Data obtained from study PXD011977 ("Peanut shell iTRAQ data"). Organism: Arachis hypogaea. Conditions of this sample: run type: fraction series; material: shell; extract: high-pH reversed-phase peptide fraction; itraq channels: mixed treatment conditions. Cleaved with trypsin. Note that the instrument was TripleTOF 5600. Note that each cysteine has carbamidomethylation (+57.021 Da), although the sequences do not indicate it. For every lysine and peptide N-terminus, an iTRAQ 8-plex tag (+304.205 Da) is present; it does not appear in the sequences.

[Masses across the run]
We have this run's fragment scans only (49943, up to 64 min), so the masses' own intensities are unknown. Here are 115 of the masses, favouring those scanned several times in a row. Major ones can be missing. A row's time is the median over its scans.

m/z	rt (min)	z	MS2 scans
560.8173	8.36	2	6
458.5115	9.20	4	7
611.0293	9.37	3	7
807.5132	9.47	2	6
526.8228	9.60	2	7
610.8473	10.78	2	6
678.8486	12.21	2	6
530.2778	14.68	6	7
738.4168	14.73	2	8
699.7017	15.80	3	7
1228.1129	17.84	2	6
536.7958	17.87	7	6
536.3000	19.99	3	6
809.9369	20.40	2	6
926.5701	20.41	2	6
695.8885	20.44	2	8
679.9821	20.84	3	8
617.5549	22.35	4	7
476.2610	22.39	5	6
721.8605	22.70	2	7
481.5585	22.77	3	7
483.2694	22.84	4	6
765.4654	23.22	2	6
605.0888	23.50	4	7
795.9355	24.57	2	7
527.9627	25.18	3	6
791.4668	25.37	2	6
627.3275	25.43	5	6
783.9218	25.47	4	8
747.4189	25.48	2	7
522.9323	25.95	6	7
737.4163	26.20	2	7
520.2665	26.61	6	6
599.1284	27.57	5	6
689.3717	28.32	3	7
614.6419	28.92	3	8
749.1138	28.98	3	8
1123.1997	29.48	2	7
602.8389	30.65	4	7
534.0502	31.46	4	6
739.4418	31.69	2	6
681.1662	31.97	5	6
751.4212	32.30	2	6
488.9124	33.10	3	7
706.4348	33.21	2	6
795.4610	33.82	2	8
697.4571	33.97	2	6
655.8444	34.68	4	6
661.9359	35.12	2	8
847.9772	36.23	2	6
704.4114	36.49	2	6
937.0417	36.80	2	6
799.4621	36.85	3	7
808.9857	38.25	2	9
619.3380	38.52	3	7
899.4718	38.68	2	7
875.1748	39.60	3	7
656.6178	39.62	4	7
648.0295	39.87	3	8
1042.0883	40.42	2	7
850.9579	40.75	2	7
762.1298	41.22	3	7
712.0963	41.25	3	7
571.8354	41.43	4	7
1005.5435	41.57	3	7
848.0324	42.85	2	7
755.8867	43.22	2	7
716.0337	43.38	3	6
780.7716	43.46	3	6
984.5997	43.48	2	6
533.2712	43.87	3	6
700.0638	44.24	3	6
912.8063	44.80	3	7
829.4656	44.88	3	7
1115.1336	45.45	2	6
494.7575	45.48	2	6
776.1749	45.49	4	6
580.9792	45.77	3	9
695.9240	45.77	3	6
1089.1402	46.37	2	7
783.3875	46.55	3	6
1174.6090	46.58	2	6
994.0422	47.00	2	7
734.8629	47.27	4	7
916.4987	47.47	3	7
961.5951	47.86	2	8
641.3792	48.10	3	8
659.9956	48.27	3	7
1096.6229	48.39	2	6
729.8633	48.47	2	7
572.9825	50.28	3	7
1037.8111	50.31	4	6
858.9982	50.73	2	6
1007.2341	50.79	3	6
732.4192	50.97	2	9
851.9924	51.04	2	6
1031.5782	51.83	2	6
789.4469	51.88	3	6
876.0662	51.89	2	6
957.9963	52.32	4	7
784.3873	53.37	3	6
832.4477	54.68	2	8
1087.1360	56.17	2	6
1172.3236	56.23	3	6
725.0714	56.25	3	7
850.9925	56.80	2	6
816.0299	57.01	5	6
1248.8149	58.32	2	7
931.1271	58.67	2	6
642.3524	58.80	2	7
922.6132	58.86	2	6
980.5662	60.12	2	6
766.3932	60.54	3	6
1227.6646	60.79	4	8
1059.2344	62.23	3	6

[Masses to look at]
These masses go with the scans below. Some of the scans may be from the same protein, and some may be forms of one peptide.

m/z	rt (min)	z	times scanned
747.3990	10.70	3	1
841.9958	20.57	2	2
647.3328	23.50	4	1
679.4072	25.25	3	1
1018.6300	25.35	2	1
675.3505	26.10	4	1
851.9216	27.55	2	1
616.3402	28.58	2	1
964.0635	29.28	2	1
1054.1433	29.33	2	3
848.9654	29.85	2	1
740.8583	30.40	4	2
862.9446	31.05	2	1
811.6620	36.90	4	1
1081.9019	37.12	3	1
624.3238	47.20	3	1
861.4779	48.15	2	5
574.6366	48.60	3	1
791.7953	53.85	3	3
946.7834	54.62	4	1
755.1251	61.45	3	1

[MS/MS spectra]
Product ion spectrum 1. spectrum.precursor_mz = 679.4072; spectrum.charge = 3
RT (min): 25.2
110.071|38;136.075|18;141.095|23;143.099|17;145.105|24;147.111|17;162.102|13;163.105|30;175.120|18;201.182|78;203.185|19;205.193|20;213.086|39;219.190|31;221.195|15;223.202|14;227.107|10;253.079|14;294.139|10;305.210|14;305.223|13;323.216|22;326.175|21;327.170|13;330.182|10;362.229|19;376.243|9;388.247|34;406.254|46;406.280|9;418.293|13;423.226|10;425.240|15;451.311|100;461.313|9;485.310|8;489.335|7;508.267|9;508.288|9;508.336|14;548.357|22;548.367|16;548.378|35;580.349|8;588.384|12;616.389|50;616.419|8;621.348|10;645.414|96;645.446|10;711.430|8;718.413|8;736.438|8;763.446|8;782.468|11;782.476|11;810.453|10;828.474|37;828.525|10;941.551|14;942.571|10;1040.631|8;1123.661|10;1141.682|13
Fragment annotation:
y1 +K: 451.311
y2 +P: 548.367
y3 +P: 645.414
y3++: 323.216
y4 +H: 782.476
b1 +T: 406.254
b3 +PL: 616.389
b5 +PD: 828.474
b6 +I: 941.551
b7 +V: 1040.631
b8 +T: 1141.682
b2-H2O: 485.310
b5-H2O: 810.453
b8-H2O: 1123.661
Imm-H: 110.071
cleaved tag: 305.210
Best match: TPLPDIVTIHPPK (prob. 0.99)
Protein: 40S ribosomal protein S3 (Ahy_A01g001693, A0A0A6ZDX8)

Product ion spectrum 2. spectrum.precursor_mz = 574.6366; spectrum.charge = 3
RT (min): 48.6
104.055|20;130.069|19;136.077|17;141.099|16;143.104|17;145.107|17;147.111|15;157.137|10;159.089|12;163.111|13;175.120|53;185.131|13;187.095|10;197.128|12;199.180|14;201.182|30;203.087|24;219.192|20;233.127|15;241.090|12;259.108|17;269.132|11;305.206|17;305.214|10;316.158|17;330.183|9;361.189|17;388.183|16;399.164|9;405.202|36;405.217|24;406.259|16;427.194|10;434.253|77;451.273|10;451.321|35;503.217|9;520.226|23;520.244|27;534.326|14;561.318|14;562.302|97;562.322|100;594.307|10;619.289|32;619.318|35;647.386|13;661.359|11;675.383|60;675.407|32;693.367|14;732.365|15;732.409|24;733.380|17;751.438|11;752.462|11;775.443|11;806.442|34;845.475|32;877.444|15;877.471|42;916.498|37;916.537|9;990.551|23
Fragment annotation:
y1 +R: 175.120
y3 +TE: 405.202
y4 +D: 520.244
y7 +LLV: 845.475
y8 +A: 916.498
b1 +E: 434.253
b2 +Q: 562.322
b3 +I: 675.407
b4 +M: 806.442
b5 +A: 877.471
b6 +L: 990.551
y3-NH3: 388.183
y4-NH3: 503.217
a1: 406.259
a2: 534.326
Imm-M: 104.055
cleaved tag: 305.214
Best match: EQIMALLVDTER (prob. 0.99)
Protein: AMP-activated protein kinase glycogen-binding domain-containing protein (Ahy_B03g063002, A0A444ZWF1)

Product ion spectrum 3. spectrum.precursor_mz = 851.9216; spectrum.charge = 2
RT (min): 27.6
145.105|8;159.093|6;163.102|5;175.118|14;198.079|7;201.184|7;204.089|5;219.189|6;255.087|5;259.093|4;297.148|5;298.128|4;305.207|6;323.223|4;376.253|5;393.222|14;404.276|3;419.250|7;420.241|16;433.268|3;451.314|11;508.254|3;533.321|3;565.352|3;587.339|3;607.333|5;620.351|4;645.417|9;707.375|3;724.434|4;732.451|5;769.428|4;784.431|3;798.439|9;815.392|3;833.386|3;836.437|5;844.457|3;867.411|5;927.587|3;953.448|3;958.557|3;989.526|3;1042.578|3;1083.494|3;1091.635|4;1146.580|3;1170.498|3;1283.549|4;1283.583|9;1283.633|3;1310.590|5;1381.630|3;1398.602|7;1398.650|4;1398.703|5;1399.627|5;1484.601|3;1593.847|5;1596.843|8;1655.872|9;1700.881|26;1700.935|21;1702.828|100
Fragment annotation:
y1 +R: 175.118
y3 +AF: 393.222
y4 +D: 508.254
y7 +MEV: 867.411
y9 +SE: 1083.494
y10 +S: 1170.498
y11 +L: 1283.583
b1 +D: 420.241
b2 +L: 533.321
b3 +S: 620.351
b4 +S: 707.375
b5 +E: 836.437
b9: 1310.590
b10 +A: 1381.630
Best match: DLSSEMEVDAFR (prob. 0.99)
Protein: Ribosomal RNA-processing protein 43 (Ahy_A06g026779, A0A445CLN9)

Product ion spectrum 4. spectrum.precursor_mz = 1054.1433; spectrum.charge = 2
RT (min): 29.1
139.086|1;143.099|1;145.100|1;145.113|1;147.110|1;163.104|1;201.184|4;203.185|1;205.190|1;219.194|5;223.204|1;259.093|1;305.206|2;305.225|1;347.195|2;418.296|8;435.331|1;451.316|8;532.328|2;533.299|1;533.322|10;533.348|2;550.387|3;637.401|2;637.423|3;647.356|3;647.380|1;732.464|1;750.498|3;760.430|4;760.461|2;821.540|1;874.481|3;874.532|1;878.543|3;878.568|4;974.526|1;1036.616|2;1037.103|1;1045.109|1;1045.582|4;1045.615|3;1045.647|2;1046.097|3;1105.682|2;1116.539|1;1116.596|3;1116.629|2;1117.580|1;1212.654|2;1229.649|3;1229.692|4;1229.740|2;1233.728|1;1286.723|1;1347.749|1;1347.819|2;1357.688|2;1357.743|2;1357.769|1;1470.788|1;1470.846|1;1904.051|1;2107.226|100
Fragment annotation:
y1 +K: 451.316
y2 +V: 550.387
y3 +S: 637.423
y4 +L: 750.498
y5 +A: 821.540
y6 +G: 878.568
y8 +NI: 1105.682
y9 +Q: 1233.728
b1 +I: 418.296
b2 +D: 533.322
b3 +N: 647.356
b4 +L: 760.461
b5 +N: 874.481
b7 +QN: 1116.596
b8 +I: 1229.692
b9 +G: 1286.723
b10 +A: 1357.743
b11 +L: 1470.846
b8-NH3: 1212.654
p-H2O++: 1045.109
p-NH3++: 1045.615
p: 2107.226
Best match: IDNLNQNIGALSVK (prob. 0.99)
Protein: SWIM-type domain-containing protein (Ahy_A04g017250, A0A445DAI2)

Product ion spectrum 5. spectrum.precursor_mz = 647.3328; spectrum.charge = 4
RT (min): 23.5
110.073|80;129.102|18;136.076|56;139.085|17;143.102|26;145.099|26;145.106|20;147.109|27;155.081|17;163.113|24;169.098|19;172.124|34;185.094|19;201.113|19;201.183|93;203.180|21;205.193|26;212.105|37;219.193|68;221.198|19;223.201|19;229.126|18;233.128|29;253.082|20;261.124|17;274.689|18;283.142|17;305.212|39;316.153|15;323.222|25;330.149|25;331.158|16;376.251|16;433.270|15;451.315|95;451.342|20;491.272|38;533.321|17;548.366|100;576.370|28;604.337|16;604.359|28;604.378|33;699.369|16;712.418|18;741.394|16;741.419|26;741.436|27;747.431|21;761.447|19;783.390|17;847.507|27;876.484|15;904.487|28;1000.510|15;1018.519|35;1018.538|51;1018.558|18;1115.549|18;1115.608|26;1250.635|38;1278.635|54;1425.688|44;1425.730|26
Fragment annotation:
y1 +K: 451.315
y2 +P: 548.366
y2++: 274.689
y16+++: 699.369
b2 +EG: 491.272
b3 +L: 604.359
b4 +H: 741.419
b5 +Y: 904.487
b6 +N: 1018.519
b8 +PY: 1278.635
b9 +F: 1425.730
b6-H2O: 1000.510
a3: 576.370
a5: 876.484
internal-PGG: 212.105
internal-PGGA: 283.142
Imm-H: 110.073
Imm-Y: 136.076
cleaved tag: 305.212
Best match: EGLHYNPYFPGGAIAM[+15.9949]PK (prob. 0.98)
Protein: Cytochrome c domain-containing protein (Ahy_A01g004046, A0A445EV57)

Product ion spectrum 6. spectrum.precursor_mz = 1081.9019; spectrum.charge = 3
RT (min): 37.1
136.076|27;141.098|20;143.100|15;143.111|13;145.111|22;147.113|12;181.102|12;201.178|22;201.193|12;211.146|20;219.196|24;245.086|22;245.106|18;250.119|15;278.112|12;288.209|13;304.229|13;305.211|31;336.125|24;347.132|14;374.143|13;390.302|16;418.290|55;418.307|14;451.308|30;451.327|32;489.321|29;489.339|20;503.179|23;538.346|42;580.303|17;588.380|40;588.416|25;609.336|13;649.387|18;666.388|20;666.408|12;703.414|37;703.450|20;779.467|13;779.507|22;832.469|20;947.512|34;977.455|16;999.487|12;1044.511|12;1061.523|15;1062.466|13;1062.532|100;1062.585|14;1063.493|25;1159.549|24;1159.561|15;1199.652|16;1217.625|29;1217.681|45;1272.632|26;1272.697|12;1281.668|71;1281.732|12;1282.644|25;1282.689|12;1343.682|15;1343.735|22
Fragment annotation:
y1 +K: 451.327
y2 +S: 538.346
y3 +Q: 666.408
y4 +L: 779.507
y8: 1281.668
b1 +L: 418.290
b2 +A: 489.339
b5 +VDE: 832.469
b6 +D: 947.512
b7 +D: 1062.532
b8 +P: 1159.561
b10 +LA: 1343.682
y3-NH3: 649.387
b7-H2O: 1044.511
a1: 390.302
internal-PM[+15.9949]EE: 503.179
Imm-Y: 136.076
cleaved tag: 305.211
Best match: LAVDEDDPLAGNYGDIPM[+15.9949]EELQSK (prob. 0.99)
Protein: aspartate--tRNA ligase (Ahy_A06g030553, A0A445CWQ9)

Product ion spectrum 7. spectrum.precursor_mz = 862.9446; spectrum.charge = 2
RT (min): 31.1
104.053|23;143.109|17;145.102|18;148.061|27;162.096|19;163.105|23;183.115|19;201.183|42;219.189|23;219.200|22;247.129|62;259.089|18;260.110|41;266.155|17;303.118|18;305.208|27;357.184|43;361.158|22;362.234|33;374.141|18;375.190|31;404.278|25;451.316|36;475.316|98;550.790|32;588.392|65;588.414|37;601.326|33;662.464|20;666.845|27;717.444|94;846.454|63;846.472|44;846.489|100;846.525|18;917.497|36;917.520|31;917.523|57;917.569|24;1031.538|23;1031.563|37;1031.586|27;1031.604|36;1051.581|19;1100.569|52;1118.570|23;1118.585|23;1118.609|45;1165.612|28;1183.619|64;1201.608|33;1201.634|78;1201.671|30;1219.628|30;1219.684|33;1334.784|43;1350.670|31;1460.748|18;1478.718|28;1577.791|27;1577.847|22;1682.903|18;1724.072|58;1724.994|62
Fragment annotation:
y1 +E: 148.061
y2 +V: 247.129
y3 +Q: 375.190
b1 +G: 362.234
b2 +I: 475.316
b3 +L: 588.392
b4 +E: 717.444
b5 +E: 846.489
b6 +A: 917.523
b7 +N: 1031.563
b8 +S: 1118.609
b9 +T: 1219.628
b10 +M: 1350.670
b11 +Q: 1478.718
b12 +V: 1577.791
b8-H2O: 1100.569
b9-H2O: 1201.634
b11-H2O: 1460.748
Imm-M: 104.053
Best match: GILEEANSTMQVE (prob. 0.99)
Protein: Ribosomal RNA-processing protein 43 (Ahy_A06g026779, A0A445CLN9)

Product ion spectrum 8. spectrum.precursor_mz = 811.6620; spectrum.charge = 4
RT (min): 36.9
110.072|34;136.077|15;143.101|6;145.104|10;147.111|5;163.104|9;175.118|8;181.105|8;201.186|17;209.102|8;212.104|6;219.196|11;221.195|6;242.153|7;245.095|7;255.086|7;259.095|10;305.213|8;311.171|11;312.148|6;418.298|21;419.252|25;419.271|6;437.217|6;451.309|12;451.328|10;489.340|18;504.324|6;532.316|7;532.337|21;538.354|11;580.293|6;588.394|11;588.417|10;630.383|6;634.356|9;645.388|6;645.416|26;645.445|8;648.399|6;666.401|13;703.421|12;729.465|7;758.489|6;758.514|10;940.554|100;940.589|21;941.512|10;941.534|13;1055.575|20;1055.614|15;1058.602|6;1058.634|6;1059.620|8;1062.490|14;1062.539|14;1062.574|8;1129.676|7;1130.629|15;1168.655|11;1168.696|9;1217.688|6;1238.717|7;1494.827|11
The same neutral mass as scan 6, in a different charge state and at about the same time. The peaks in common include scan 6's b1, b2, b7, y2 and y3.
Fragment annotation:
y2 +SK: 538.354
y3 +Q: 666.401
b1 +L: 418.298
b2 +A: 489.340
b3 +V: 588.394
b4 +D: 703.421
b7 +EDD: 1062.539
y3-H2O: 648.399
Imm-Y: 136.077
cleaved tag: 305.213
Best match: LAVDEDDPLAGNYGDIPM[+15.9949]EELQSK (prob. 0.90)
Protein: aspartate--tRNA ligase (Ahy_A06g030553, A0A445CWQ9)
Likely also present: NLILQGDAHIDPNVLQLTR, charge 3, m/z 812.13; its peaks: y1 175.118, b2 532.337, y6 729.465, b4 758.514, y8 940.554, b11 1494.827

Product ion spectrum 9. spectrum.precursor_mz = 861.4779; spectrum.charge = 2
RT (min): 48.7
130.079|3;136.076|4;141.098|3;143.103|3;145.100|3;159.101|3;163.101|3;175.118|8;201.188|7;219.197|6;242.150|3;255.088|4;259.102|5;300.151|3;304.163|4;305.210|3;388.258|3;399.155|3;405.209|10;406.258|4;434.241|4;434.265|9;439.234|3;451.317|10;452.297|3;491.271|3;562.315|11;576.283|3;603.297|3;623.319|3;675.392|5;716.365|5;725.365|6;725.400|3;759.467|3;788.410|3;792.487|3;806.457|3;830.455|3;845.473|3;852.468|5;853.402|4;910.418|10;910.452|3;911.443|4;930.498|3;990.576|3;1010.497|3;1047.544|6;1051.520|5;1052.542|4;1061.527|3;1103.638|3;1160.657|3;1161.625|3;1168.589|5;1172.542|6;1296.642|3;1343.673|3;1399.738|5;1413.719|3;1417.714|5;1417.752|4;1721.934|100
The same neutral mass as scan 2, at another charge and at about the same time. Shared peaks include that scan's b2, b3, y1, y3 and y7.
Fragment annotation:
y1 +R: 175.118
y2 +E: 304.163
y3 +T: 405.209
y7: 845.473
y9 +MA: 1047.544
y10 +I: 1160.657
b2 +EQ: 562.315
b3 +I: 675.392
b6 +MAL: 990.576
b7 +L: 1103.638
a1: 406.258
p-H2O++: 852.468
p: 1721.934
Best match: EQIMALLVDTER (prob. 0.99)
Protein: AMP-activated protein kinase glycogen-binding domain-containing protein (Ahy_B03g063002, A0A444ZWF1)

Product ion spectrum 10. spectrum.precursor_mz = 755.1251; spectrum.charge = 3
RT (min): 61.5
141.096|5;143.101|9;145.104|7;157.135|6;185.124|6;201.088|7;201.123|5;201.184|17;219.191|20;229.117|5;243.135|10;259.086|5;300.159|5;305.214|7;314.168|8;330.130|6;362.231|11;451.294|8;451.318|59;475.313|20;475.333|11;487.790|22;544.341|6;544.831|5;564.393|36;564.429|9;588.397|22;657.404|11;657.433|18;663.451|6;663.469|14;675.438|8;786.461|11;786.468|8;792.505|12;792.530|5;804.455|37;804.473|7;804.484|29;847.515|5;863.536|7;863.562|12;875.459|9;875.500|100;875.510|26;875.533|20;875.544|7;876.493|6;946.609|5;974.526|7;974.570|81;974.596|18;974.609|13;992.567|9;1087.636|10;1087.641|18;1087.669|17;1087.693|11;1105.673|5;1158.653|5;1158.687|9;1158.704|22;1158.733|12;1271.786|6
Fragment annotation:
y1 +K: 451.318
y2 +L: 564.393
y3 +V: 663.469
y4 +E: 792.505
y5 +A: 863.562
y7 +LE: 1105.673
b1 +G: 362.231
b2 +L: 475.313
b3 +L: 588.397
b4 +S: 675.438
b5 +E: 804.473
b6 +A: 875.510
b7 +V: 974.570
b8 +L: 1087.669
b9 +A: 1158.704
b10 +L: 1271.786
y6-H2O++: 487.790
y7-H2O++: 544.341
y7-NH3++: 544.831
y12-NH3++: 786.461
b4-H2O: 657.433
b5-H2O: 786.468
a6: 847.515
internal-EA: 201.088
internal-LS: 201.123
internal-EV: 229.117
internal-LE: 243.135
internal-ALE: 314.168
internal-EAE: 330.130
cleaved tag: 305.214
Best match: GLLSEAVLALEAEVLK (prob. 0.99)
Protein: Uncharacterized protein (Ahy_B09g094523, A0A444XBF3)

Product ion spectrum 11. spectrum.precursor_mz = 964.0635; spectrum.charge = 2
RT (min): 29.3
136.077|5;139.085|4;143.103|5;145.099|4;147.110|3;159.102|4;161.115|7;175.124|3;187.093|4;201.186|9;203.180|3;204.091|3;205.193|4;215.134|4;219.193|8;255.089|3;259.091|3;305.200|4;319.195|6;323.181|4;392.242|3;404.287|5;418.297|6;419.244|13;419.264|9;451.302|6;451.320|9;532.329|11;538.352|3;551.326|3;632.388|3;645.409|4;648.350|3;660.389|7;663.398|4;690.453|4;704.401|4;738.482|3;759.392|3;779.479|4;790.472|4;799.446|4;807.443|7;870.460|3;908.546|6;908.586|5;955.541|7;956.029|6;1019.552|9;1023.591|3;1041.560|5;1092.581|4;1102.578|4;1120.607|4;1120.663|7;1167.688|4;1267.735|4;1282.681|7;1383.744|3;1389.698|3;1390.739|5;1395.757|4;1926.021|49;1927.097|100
Fragment annotation:
y1 +K: 451.320
y2 +S: 538.352
y6: 908.586
y7 +N[+0.9840]: 1023.591
y8 +P: 1120.663
y9 +F: 1267.735
y10 +Q: 1395.757
b2 +NI: 532.329
b3 +Q: 660.389
b6 +FPN[+0.9840]: 1019.552
p-NH3++: 955.541
Best match: NIQFPN[+0.9840]GISLSK (prob. 0.75)
Protein: Strictosidine synthase conserved region domain-containing protein (Ahy_B03g067198, A0A445A659), if the peptide is right

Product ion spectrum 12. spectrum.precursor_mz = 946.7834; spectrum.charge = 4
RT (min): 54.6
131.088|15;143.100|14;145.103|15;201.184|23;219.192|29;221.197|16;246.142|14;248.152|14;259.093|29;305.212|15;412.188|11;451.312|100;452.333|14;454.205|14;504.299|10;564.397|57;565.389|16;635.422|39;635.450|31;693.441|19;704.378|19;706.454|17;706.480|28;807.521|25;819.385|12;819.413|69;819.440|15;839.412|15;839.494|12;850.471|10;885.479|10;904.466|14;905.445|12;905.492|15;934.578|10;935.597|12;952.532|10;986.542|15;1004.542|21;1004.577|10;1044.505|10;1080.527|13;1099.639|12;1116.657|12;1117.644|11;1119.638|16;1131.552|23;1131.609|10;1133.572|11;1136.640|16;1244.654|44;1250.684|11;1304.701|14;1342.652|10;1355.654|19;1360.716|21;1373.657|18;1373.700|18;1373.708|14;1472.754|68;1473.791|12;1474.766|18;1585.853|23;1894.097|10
Fragment annotation:
y1 +K: 451.312
y2 +L: 564.397
y3 +A: 635.450
y4 +A: 706.480
y5 +T: 807.521
y6 +Q: 935.597
b2 +AQ: 504.299
b4 +EA: 704.378
b5 +D: 819.413
b8 +PTN: 1131.552
b9 +L: 1244.654
b10 +E: 1373.700
b11 +V: 1472.754
b12 +L: 1585.853
b23++: 1360.716
b10-H2O: 1355.654
cleaved tag: 305.212
Best match: AQEADPTNLEVLLALGVSHTNELEQTAALK (prob. 0.99)
Protein: Uncharacterized protein (Ahy_B09g094523, A0A444XBF3)

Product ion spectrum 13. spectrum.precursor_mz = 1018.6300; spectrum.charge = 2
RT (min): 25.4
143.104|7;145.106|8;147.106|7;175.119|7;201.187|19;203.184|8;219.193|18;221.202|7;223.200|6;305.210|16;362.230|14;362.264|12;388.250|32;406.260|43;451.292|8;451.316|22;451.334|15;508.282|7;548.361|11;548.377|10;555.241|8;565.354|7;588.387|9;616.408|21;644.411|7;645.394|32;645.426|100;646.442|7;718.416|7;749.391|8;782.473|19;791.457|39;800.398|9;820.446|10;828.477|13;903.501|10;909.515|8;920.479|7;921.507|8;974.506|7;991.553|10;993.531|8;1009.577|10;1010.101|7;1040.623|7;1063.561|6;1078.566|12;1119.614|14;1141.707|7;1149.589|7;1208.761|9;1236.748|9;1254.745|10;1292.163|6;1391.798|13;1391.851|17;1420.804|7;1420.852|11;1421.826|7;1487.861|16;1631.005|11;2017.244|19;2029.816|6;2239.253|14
Same neutral mass as scan 1, at another charge and at about the same time. The peaks in common include that scan's b1, b5, b7, y1, y2, y3 and y4.
Fragment annotation:
y1 +K: 451.316
y2 +P: 548.377
y3 +P: 645.426
y4 +H: 782.473
y8: 1208.761
y10 +PD: 1420.852
y12 +PL: 1631.005
b1 +T: 406.260
b3 +PL: 616.408
b5 +PD: 828.477
b7 +IV: 1040.623
b9 +TI: 1254.745
b10 +H: 1391.798
b9-H2O: 1236.748
p-NH3++: 1010.101
Best match: TPLPDIVTIHPPK (prob. 0.99)
Protein: 40S ribosomal protein S3 (Ahy_A01g001693, A0A0A6ZDX8)

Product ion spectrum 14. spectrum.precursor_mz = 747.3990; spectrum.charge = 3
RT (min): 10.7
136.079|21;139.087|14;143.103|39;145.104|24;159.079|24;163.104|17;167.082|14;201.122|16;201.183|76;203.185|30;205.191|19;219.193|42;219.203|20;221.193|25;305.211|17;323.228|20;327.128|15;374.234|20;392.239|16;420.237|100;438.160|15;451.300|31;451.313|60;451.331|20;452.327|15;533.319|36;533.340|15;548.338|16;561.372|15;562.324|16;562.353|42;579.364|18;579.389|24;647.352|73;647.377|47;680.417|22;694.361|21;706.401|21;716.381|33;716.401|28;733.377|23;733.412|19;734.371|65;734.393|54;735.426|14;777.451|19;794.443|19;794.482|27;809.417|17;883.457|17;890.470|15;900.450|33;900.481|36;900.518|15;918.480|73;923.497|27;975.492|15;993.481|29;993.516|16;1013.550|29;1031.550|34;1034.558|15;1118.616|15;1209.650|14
Fragment annotation:
y1 +K: 451.313
y2 +Q: 579.364
y3 +T: 680.417
y4 +N: 794.482
y5 +E: 923.497
y8 +SAQ: 1209.650
b1 +D: 420.237
b2 +L: 533.319
b3 +N: 647.377
b4 +S: 734.393
b6 +PS: 918.480
b7 +I: 1031.550
b8 +S: 1118.616
y2-NH3: 562.353
y4-NH3: 777.451
y6-NH3: 1034.558
b4-H2O: 716.381
b6-H2O: 900.481
b7-H2O: 1013.550
a1: 392.239
a4: 706.401
cleaved tag: 305.211
Best match: DLNSPSISAQENTQK (prob. 0.99)
Protein: DUF4005 domain-containing protein (Ahy_B05g077878, A0A444Z5S4)

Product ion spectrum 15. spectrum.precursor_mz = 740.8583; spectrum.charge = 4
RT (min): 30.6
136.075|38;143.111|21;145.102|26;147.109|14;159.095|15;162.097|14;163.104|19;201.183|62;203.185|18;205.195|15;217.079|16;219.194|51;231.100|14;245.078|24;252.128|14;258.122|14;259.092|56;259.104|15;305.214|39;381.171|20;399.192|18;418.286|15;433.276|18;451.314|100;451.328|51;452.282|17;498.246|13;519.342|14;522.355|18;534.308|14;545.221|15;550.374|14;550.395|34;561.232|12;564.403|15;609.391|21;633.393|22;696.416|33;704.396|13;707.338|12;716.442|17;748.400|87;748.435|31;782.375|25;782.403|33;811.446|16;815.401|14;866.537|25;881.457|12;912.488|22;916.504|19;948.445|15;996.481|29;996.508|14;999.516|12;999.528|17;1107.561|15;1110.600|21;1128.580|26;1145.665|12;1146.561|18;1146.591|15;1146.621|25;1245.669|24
Fragment annotation:
y1 +K: 451.314
y2 +A: 522.355
y3 +S: 609.391
y4 +S: 696.416
y5 +D: 811.446
y6 +T: 912.488
b1 +F: 452.282
b4 +TND: 782.403
b5 +V: 881.457
b6 +D: 996.481
Imm-Y: 136.075
cleaved tag: 305.214
Best match: FTNDVDVDEEGNVYFTDSSAK (prob. 0.99)
Protein: Strictosidine synthase conserved region domain-containing protein (Ahy_B03g067198, A0A445A659)

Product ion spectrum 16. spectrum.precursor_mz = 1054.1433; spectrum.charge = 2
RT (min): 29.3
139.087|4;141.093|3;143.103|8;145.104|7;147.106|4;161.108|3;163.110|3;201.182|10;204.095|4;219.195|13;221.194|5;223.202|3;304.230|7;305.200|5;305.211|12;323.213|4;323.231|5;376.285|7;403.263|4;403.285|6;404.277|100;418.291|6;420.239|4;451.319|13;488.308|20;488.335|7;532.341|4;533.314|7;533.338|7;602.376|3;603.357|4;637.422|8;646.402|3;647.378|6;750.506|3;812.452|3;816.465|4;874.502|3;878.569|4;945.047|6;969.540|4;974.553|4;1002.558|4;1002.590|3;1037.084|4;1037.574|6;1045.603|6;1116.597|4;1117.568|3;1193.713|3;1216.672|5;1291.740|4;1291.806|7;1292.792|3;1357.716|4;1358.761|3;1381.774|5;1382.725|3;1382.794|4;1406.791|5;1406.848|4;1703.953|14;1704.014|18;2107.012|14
The same precursor as scan 4 and at about the same time. Shared peaks include scan 4's b2, b5, b7, b10, y1, y3, y4 and y6.
Fragment annotation:
y1 +K: 451.319
y3 +SV: 637.422
y4 +L: 750.506
y6 +GA: 878.569
b1 +I: 418.291
b2 +D: 533.314
b3 +N: 647.378
b5 +LN: 874.502
b6 +Q: 1002.558
b7 +N: 1116.597
b10 +IGA: 1357.716
p-NH3++: 1045.603
Best match: IDNLNQNIGALSVK (prob. 0.90)
Protein: SWIM-type domain-containing protein (Ahy_A04g017250, A0A445DAI2)

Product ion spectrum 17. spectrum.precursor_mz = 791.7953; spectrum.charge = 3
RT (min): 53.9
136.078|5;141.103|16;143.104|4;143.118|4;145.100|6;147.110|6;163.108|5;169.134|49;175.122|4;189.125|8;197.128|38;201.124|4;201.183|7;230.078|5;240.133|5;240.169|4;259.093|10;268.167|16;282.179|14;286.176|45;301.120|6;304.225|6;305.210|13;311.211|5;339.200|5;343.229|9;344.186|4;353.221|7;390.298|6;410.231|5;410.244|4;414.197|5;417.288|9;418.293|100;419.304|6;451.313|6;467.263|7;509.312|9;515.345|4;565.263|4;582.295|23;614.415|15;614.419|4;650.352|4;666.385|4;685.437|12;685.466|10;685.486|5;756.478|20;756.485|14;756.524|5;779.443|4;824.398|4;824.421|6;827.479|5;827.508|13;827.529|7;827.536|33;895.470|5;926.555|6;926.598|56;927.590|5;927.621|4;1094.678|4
Fragment annotation:
y2 +VA: 189.125
y3 +P: 286.176
b1 +I: 418.293
b2 +P: 515.345
b3 +V: 614.419
b4 +A: 685.466
b5 +A: 756.485
b6 +A: 827.529
b7 +V: 926.598
b9 +PA: 1094.678
y3-H2O: 268.167
a1: 390.298
internal-APA: 240.133
internal-PAL: 282.179
internal-PVAA: 339.200
internal-PALA: 353.221
internal-LAND: 414.197
internal-PALAN: 467.263
internal-PVAAAV: 509.312
cleaved tag: 305.210
Best match: IPVAAAVPALANDIEAPAVPVA (prob. 0.90)
Protein: 40S ribosomal protein S3 (Ahy_A01g001693, A0A0A6ZDX8)

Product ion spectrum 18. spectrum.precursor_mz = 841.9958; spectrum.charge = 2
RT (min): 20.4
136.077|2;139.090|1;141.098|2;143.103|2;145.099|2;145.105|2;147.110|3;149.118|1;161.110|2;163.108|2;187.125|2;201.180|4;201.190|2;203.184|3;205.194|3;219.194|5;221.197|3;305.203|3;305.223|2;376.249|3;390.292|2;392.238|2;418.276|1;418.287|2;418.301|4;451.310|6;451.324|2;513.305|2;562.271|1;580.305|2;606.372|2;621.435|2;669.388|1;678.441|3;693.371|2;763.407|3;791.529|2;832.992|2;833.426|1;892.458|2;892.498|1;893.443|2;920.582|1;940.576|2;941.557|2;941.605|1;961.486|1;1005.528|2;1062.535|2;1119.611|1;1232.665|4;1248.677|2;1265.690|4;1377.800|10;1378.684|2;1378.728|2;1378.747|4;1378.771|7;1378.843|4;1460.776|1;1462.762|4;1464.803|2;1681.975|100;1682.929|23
Fragment annotation:
y1 +K: 451.324
y3 +GL: 621.435
y4 +G: 678.441
y5 +I: 791.529
y6 +E: 920.582
y9 +SEE: 1265.690
b1 +L: 418.301
b4 +SEE: 763.407
b5 +E: 892.458
b6 +I: 1005.528
b9 +GGL: 1232.665
y9-NH3: 1248.677
a3: 606.372
p-H2O++: 832.992
Best match: LSEEEIGGLK (prob. 0.90)
Protein: non-specific serine/threonine protein kinase (Ahy_B09g099165, A0A444XT22)

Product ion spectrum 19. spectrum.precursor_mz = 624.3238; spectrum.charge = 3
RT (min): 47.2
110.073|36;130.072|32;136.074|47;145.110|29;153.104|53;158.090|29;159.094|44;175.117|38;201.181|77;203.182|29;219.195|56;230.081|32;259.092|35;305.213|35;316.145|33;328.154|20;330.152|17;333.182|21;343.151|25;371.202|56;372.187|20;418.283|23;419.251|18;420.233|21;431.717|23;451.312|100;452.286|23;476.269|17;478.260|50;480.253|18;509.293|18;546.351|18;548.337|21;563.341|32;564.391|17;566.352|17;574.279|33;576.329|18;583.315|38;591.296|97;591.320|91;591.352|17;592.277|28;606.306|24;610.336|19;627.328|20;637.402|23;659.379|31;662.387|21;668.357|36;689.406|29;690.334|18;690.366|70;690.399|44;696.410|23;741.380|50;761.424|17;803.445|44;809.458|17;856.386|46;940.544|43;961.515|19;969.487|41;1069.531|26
Fragment annotation:
y1 +R: 175.117
y3 +TG: 333.182
y4 +F: 480.253
y5 +F: 627.328
y6 +N: 741.380
y7 +D: 856.386
y8 +I: 969.487
y10++ +IV: 591.320
b2 +GN: 476.269
b3 +D: 591.296
b4 +V: 690.366
b5 +I: 803.445
y1-NH3: 158.090
b3-NH3: 574.279
Best match: GNDVIVIDNFFTGR (prob. 0.99)
Protein: UDP-glucuronate decarboxylase (Ahy_B06g082082, A0A444YMX1)

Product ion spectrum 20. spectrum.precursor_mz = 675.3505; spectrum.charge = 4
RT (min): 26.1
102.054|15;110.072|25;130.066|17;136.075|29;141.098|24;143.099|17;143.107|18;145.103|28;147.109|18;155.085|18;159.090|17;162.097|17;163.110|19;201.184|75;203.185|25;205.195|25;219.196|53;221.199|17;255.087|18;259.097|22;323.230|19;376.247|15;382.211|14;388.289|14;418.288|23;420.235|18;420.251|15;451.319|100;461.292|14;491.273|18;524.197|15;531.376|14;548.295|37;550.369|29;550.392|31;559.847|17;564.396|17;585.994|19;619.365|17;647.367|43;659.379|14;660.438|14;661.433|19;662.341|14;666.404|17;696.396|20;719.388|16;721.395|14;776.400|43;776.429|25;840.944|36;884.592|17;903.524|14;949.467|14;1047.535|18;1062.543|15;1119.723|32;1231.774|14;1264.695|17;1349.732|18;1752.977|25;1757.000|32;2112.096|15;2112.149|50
Fragment annotation:
y1 +K: 451.319
y8: 1264.695
y12++: 840.944
b1 +D: 420.235
b2 +A: 491.273
b3 +G: 548.295
b4 +V: 647.367
b5 +E: 776.400
a4: 619.365
Imm-E: 102.054
Best match: DAGVEIEPFGDLNTEAERK (prob. 0.90)
Protein: aspartate--tRNA ligase (Ahy_A06g030553, A0A445CWQ9)

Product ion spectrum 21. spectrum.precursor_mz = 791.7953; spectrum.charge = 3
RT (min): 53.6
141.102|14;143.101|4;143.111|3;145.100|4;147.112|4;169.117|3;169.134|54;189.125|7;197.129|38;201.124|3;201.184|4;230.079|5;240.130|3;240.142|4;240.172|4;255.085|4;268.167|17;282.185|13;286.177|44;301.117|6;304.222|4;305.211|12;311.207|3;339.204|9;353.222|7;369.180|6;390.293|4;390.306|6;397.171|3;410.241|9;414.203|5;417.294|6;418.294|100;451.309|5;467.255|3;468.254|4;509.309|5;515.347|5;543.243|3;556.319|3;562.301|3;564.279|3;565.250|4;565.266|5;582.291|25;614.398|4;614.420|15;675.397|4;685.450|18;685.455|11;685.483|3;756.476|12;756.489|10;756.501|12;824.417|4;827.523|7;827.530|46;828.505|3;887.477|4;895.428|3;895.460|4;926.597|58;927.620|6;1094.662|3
The same precursor as scan 17 and at about the same time. Recurring here: that scan's b2, b3, b4, b5, b6, b7, y2 and y3.
Fragment annotation:
y2 +VA: 189.125
y3 +P: 286.177
b1 +I: 418.294
b2 +P: 515.347
b3 +V: 614.420
b4 +A: 685.455
b5 +A: 756.489
b6 +A: 827.530
b7 +V: 926.597
y3-H2O: 268.167
a1: 390.306
internal-PV-CO: 169.134
internal-PV: 197.129
internal-ND: 230.079
internal-PVAA: 339.204
internal-PVAAA: 410.241
internal-PVAAAV: 509.309
internal-PALAND: 582.291
cleaved tag: 305.211
Best match: IPVAAAVPALANDIEAPAVPVA (prob. 0.90)
Protein: 40S ribosomal protein S3 (Ahy_A01g001693, A0A0A6ZDX8)

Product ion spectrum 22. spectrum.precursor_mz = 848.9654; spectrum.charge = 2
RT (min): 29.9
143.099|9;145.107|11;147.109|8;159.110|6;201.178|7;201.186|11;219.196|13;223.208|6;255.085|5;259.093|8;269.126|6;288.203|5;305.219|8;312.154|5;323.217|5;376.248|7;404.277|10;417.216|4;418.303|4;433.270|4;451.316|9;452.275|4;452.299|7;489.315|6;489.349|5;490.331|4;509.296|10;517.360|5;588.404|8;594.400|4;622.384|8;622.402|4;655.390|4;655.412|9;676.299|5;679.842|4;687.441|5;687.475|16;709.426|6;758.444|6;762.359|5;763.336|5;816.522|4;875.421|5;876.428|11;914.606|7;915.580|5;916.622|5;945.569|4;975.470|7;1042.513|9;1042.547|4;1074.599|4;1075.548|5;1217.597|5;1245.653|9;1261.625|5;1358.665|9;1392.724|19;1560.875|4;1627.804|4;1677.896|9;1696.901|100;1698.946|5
Fragment annotation:
y1 +K: 451.316
y3 +GF: 655.412
y7: 1075.548
y9 +GI: 1245.653
b1 +F: 452.275
b2 +G: 509.296
b3 +I: 622.384
b4 +S: 709.426
b7 +MSD: 1042.513
a3: 594.400
p: 1696.901
Best match: FGISMSDGFK (prob. 0.90)
Protein: SWIM-type domain-containing protein (Ahy_A04g017250, A0A445DAI2)

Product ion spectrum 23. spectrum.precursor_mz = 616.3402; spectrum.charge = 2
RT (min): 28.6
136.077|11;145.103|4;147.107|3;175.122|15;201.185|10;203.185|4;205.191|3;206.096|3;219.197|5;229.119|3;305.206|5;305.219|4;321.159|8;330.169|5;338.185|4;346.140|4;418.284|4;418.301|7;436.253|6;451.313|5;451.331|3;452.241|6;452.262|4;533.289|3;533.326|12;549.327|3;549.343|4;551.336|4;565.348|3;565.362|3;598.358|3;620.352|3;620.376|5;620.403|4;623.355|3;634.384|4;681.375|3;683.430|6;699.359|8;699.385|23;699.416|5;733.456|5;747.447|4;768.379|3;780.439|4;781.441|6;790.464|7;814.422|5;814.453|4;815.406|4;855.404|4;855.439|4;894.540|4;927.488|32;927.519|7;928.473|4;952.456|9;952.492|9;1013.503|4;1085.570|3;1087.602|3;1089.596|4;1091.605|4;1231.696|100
Fragment annotation:
y1 +R: 175.122
y2 +Y: 338.185
y5 +TFI: 699.385
y6 +D: 814.422
b1 +I: 418.301
b2 +D: 533.326
b3 +T: 634.384
b4 +F: 781.441
b5 +I: 894.540
y2-NH3: 321.159
y5-H2O: 681.375
Imm-Y: 136.077
Best match: IDTFIYR (prob. 0.99)
Protein: HR-like lesion-inducer (Ahy_A06g026353, A0A445CK87)

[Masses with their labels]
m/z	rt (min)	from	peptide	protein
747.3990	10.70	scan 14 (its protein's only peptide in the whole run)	DLNSPSISAQENTQK	DUF4005 domain-containing protein (A0A444Z5S4) (rests on one peptide)
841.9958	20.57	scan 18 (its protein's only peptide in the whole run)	LSEEEIGGLK	non-specific serine/threonine protein kinase (A0A444XT22) (rests on one peptide)
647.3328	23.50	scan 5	EGLHYNPYFPGGAIAM[+15.9949]PK	Cytochrome c domain-containing protein (A0A445EV57)
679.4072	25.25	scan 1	TPLPDIVTIHPPK	40S ribosomal protein S3 (A0A0A6ZDX8)
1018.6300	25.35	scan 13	TPLPDIVTIHPPK	40S ribosomal protein S3 (A0A0A6ZDX8)
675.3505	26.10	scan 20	DAGVEIEPFGDLNTEAERK	aspartate--tRNA ligase (A0A445CWQ9)
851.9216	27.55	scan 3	DLSSEMEVDAFR	Ribosomal RNA-processing protein 43 (A0A445CLN9)
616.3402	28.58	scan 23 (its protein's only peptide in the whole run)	IDTFIYR	HR-like lesion-inducer (A0A445CK87) (rests on one peptide)
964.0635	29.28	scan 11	NIQFPN[+0.9840]GISLSK (uncertain)	Strictosidine synthase conserved region domain-containing protein (A0A445A659), if the peptide is right
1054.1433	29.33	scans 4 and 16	IDNLNQNIGALSVK	SWIM-type domain-containing protein (A0A445DAI2)
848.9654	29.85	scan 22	FGISMSDGFK	SWIM-type domain-containing protein (A0A445DAI2)
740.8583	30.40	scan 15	FTNDVDVDEEGNVYFTDSSAK	Strictosidine synthase conserved region domain-containing protein (A0A445A659)
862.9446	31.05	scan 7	GILEEANSTMQVE	Ribosomal RNA-processing protein 43 (A0A445CLN9)
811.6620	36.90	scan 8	LAVDEDDPLAGNYGDIPM[+15.9949]EELQSK	aspartate--tRNA ligase (A0A445CWQ9)
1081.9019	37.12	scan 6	LAVDEDDPLAGNYGDIPM[+15.9949]EELQSK	aspartate--tRNA ligase (A0A445CWQ9)
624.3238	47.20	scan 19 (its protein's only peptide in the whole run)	GNDVIVIDNFFTGR	UDP-glucuronate decarboxylase (A0A444YMX1) (rests on one peptide)
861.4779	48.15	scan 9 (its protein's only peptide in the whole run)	EQIMALLVDTER	AMP-activated protein kinase glycogen-binding domain-containing protein (A0A444ZWF1) (rests on one peptide)
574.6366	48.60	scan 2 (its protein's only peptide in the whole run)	EQIMALLVDTER	AMP-activated protein kinase glycogen-binding domain-containing protein (A0A444ZWF1) (rests on one peptide)
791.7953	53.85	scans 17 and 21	IPVAAAVPALANDIEAPAVPVA	40S ribosomal protein S3 (A0A0A6ZDX8)
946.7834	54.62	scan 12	AQEADPTNLEVLLALGVSHTNELEQTAALK	Uncharacterized protein (A0A444XBF3)
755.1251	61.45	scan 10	GLLSEAVLALEAEVLK	Uncharacterized protein (A0A444XBF3)

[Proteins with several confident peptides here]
- Scans 1, 13, 17 and 21: 2 peptides of 40S ribosomal protein S3 (Ahy_A01g001693, A0A0A6ZDX8). These scans cover residues 203-215 and 223-244 of its 244 residues.
- Scans 3 and 7: 2 peptides of Ribosomal RNA-processing protein 43 (Ahy_A06g026779, A0A445CLN9). These scans cover residues 9-20 and 290-302 of its 302 residues.
- Scans 4, 16 and 22: 2 peptides of SWIM-type domain-containing protein (Ahy_A04g017250, A0A445DAI2). These scans cover residues 798-807 and 997-1010 of its 2550 residues.
- Scans 6, 8 and 20: 2 peptides of aspartate--tRNA ligase (Ahy_A06g030553, A0A445CWQ9). These scans cover residues 53-76 and 402-420 of its 546 residues.
- Scans 10 and 12: 2 peptides of Uncharacterized protein (Ahy_B09g094523, A0A444XBF3). These scans cover residues 489-504 and 535-564 of its 747 residues.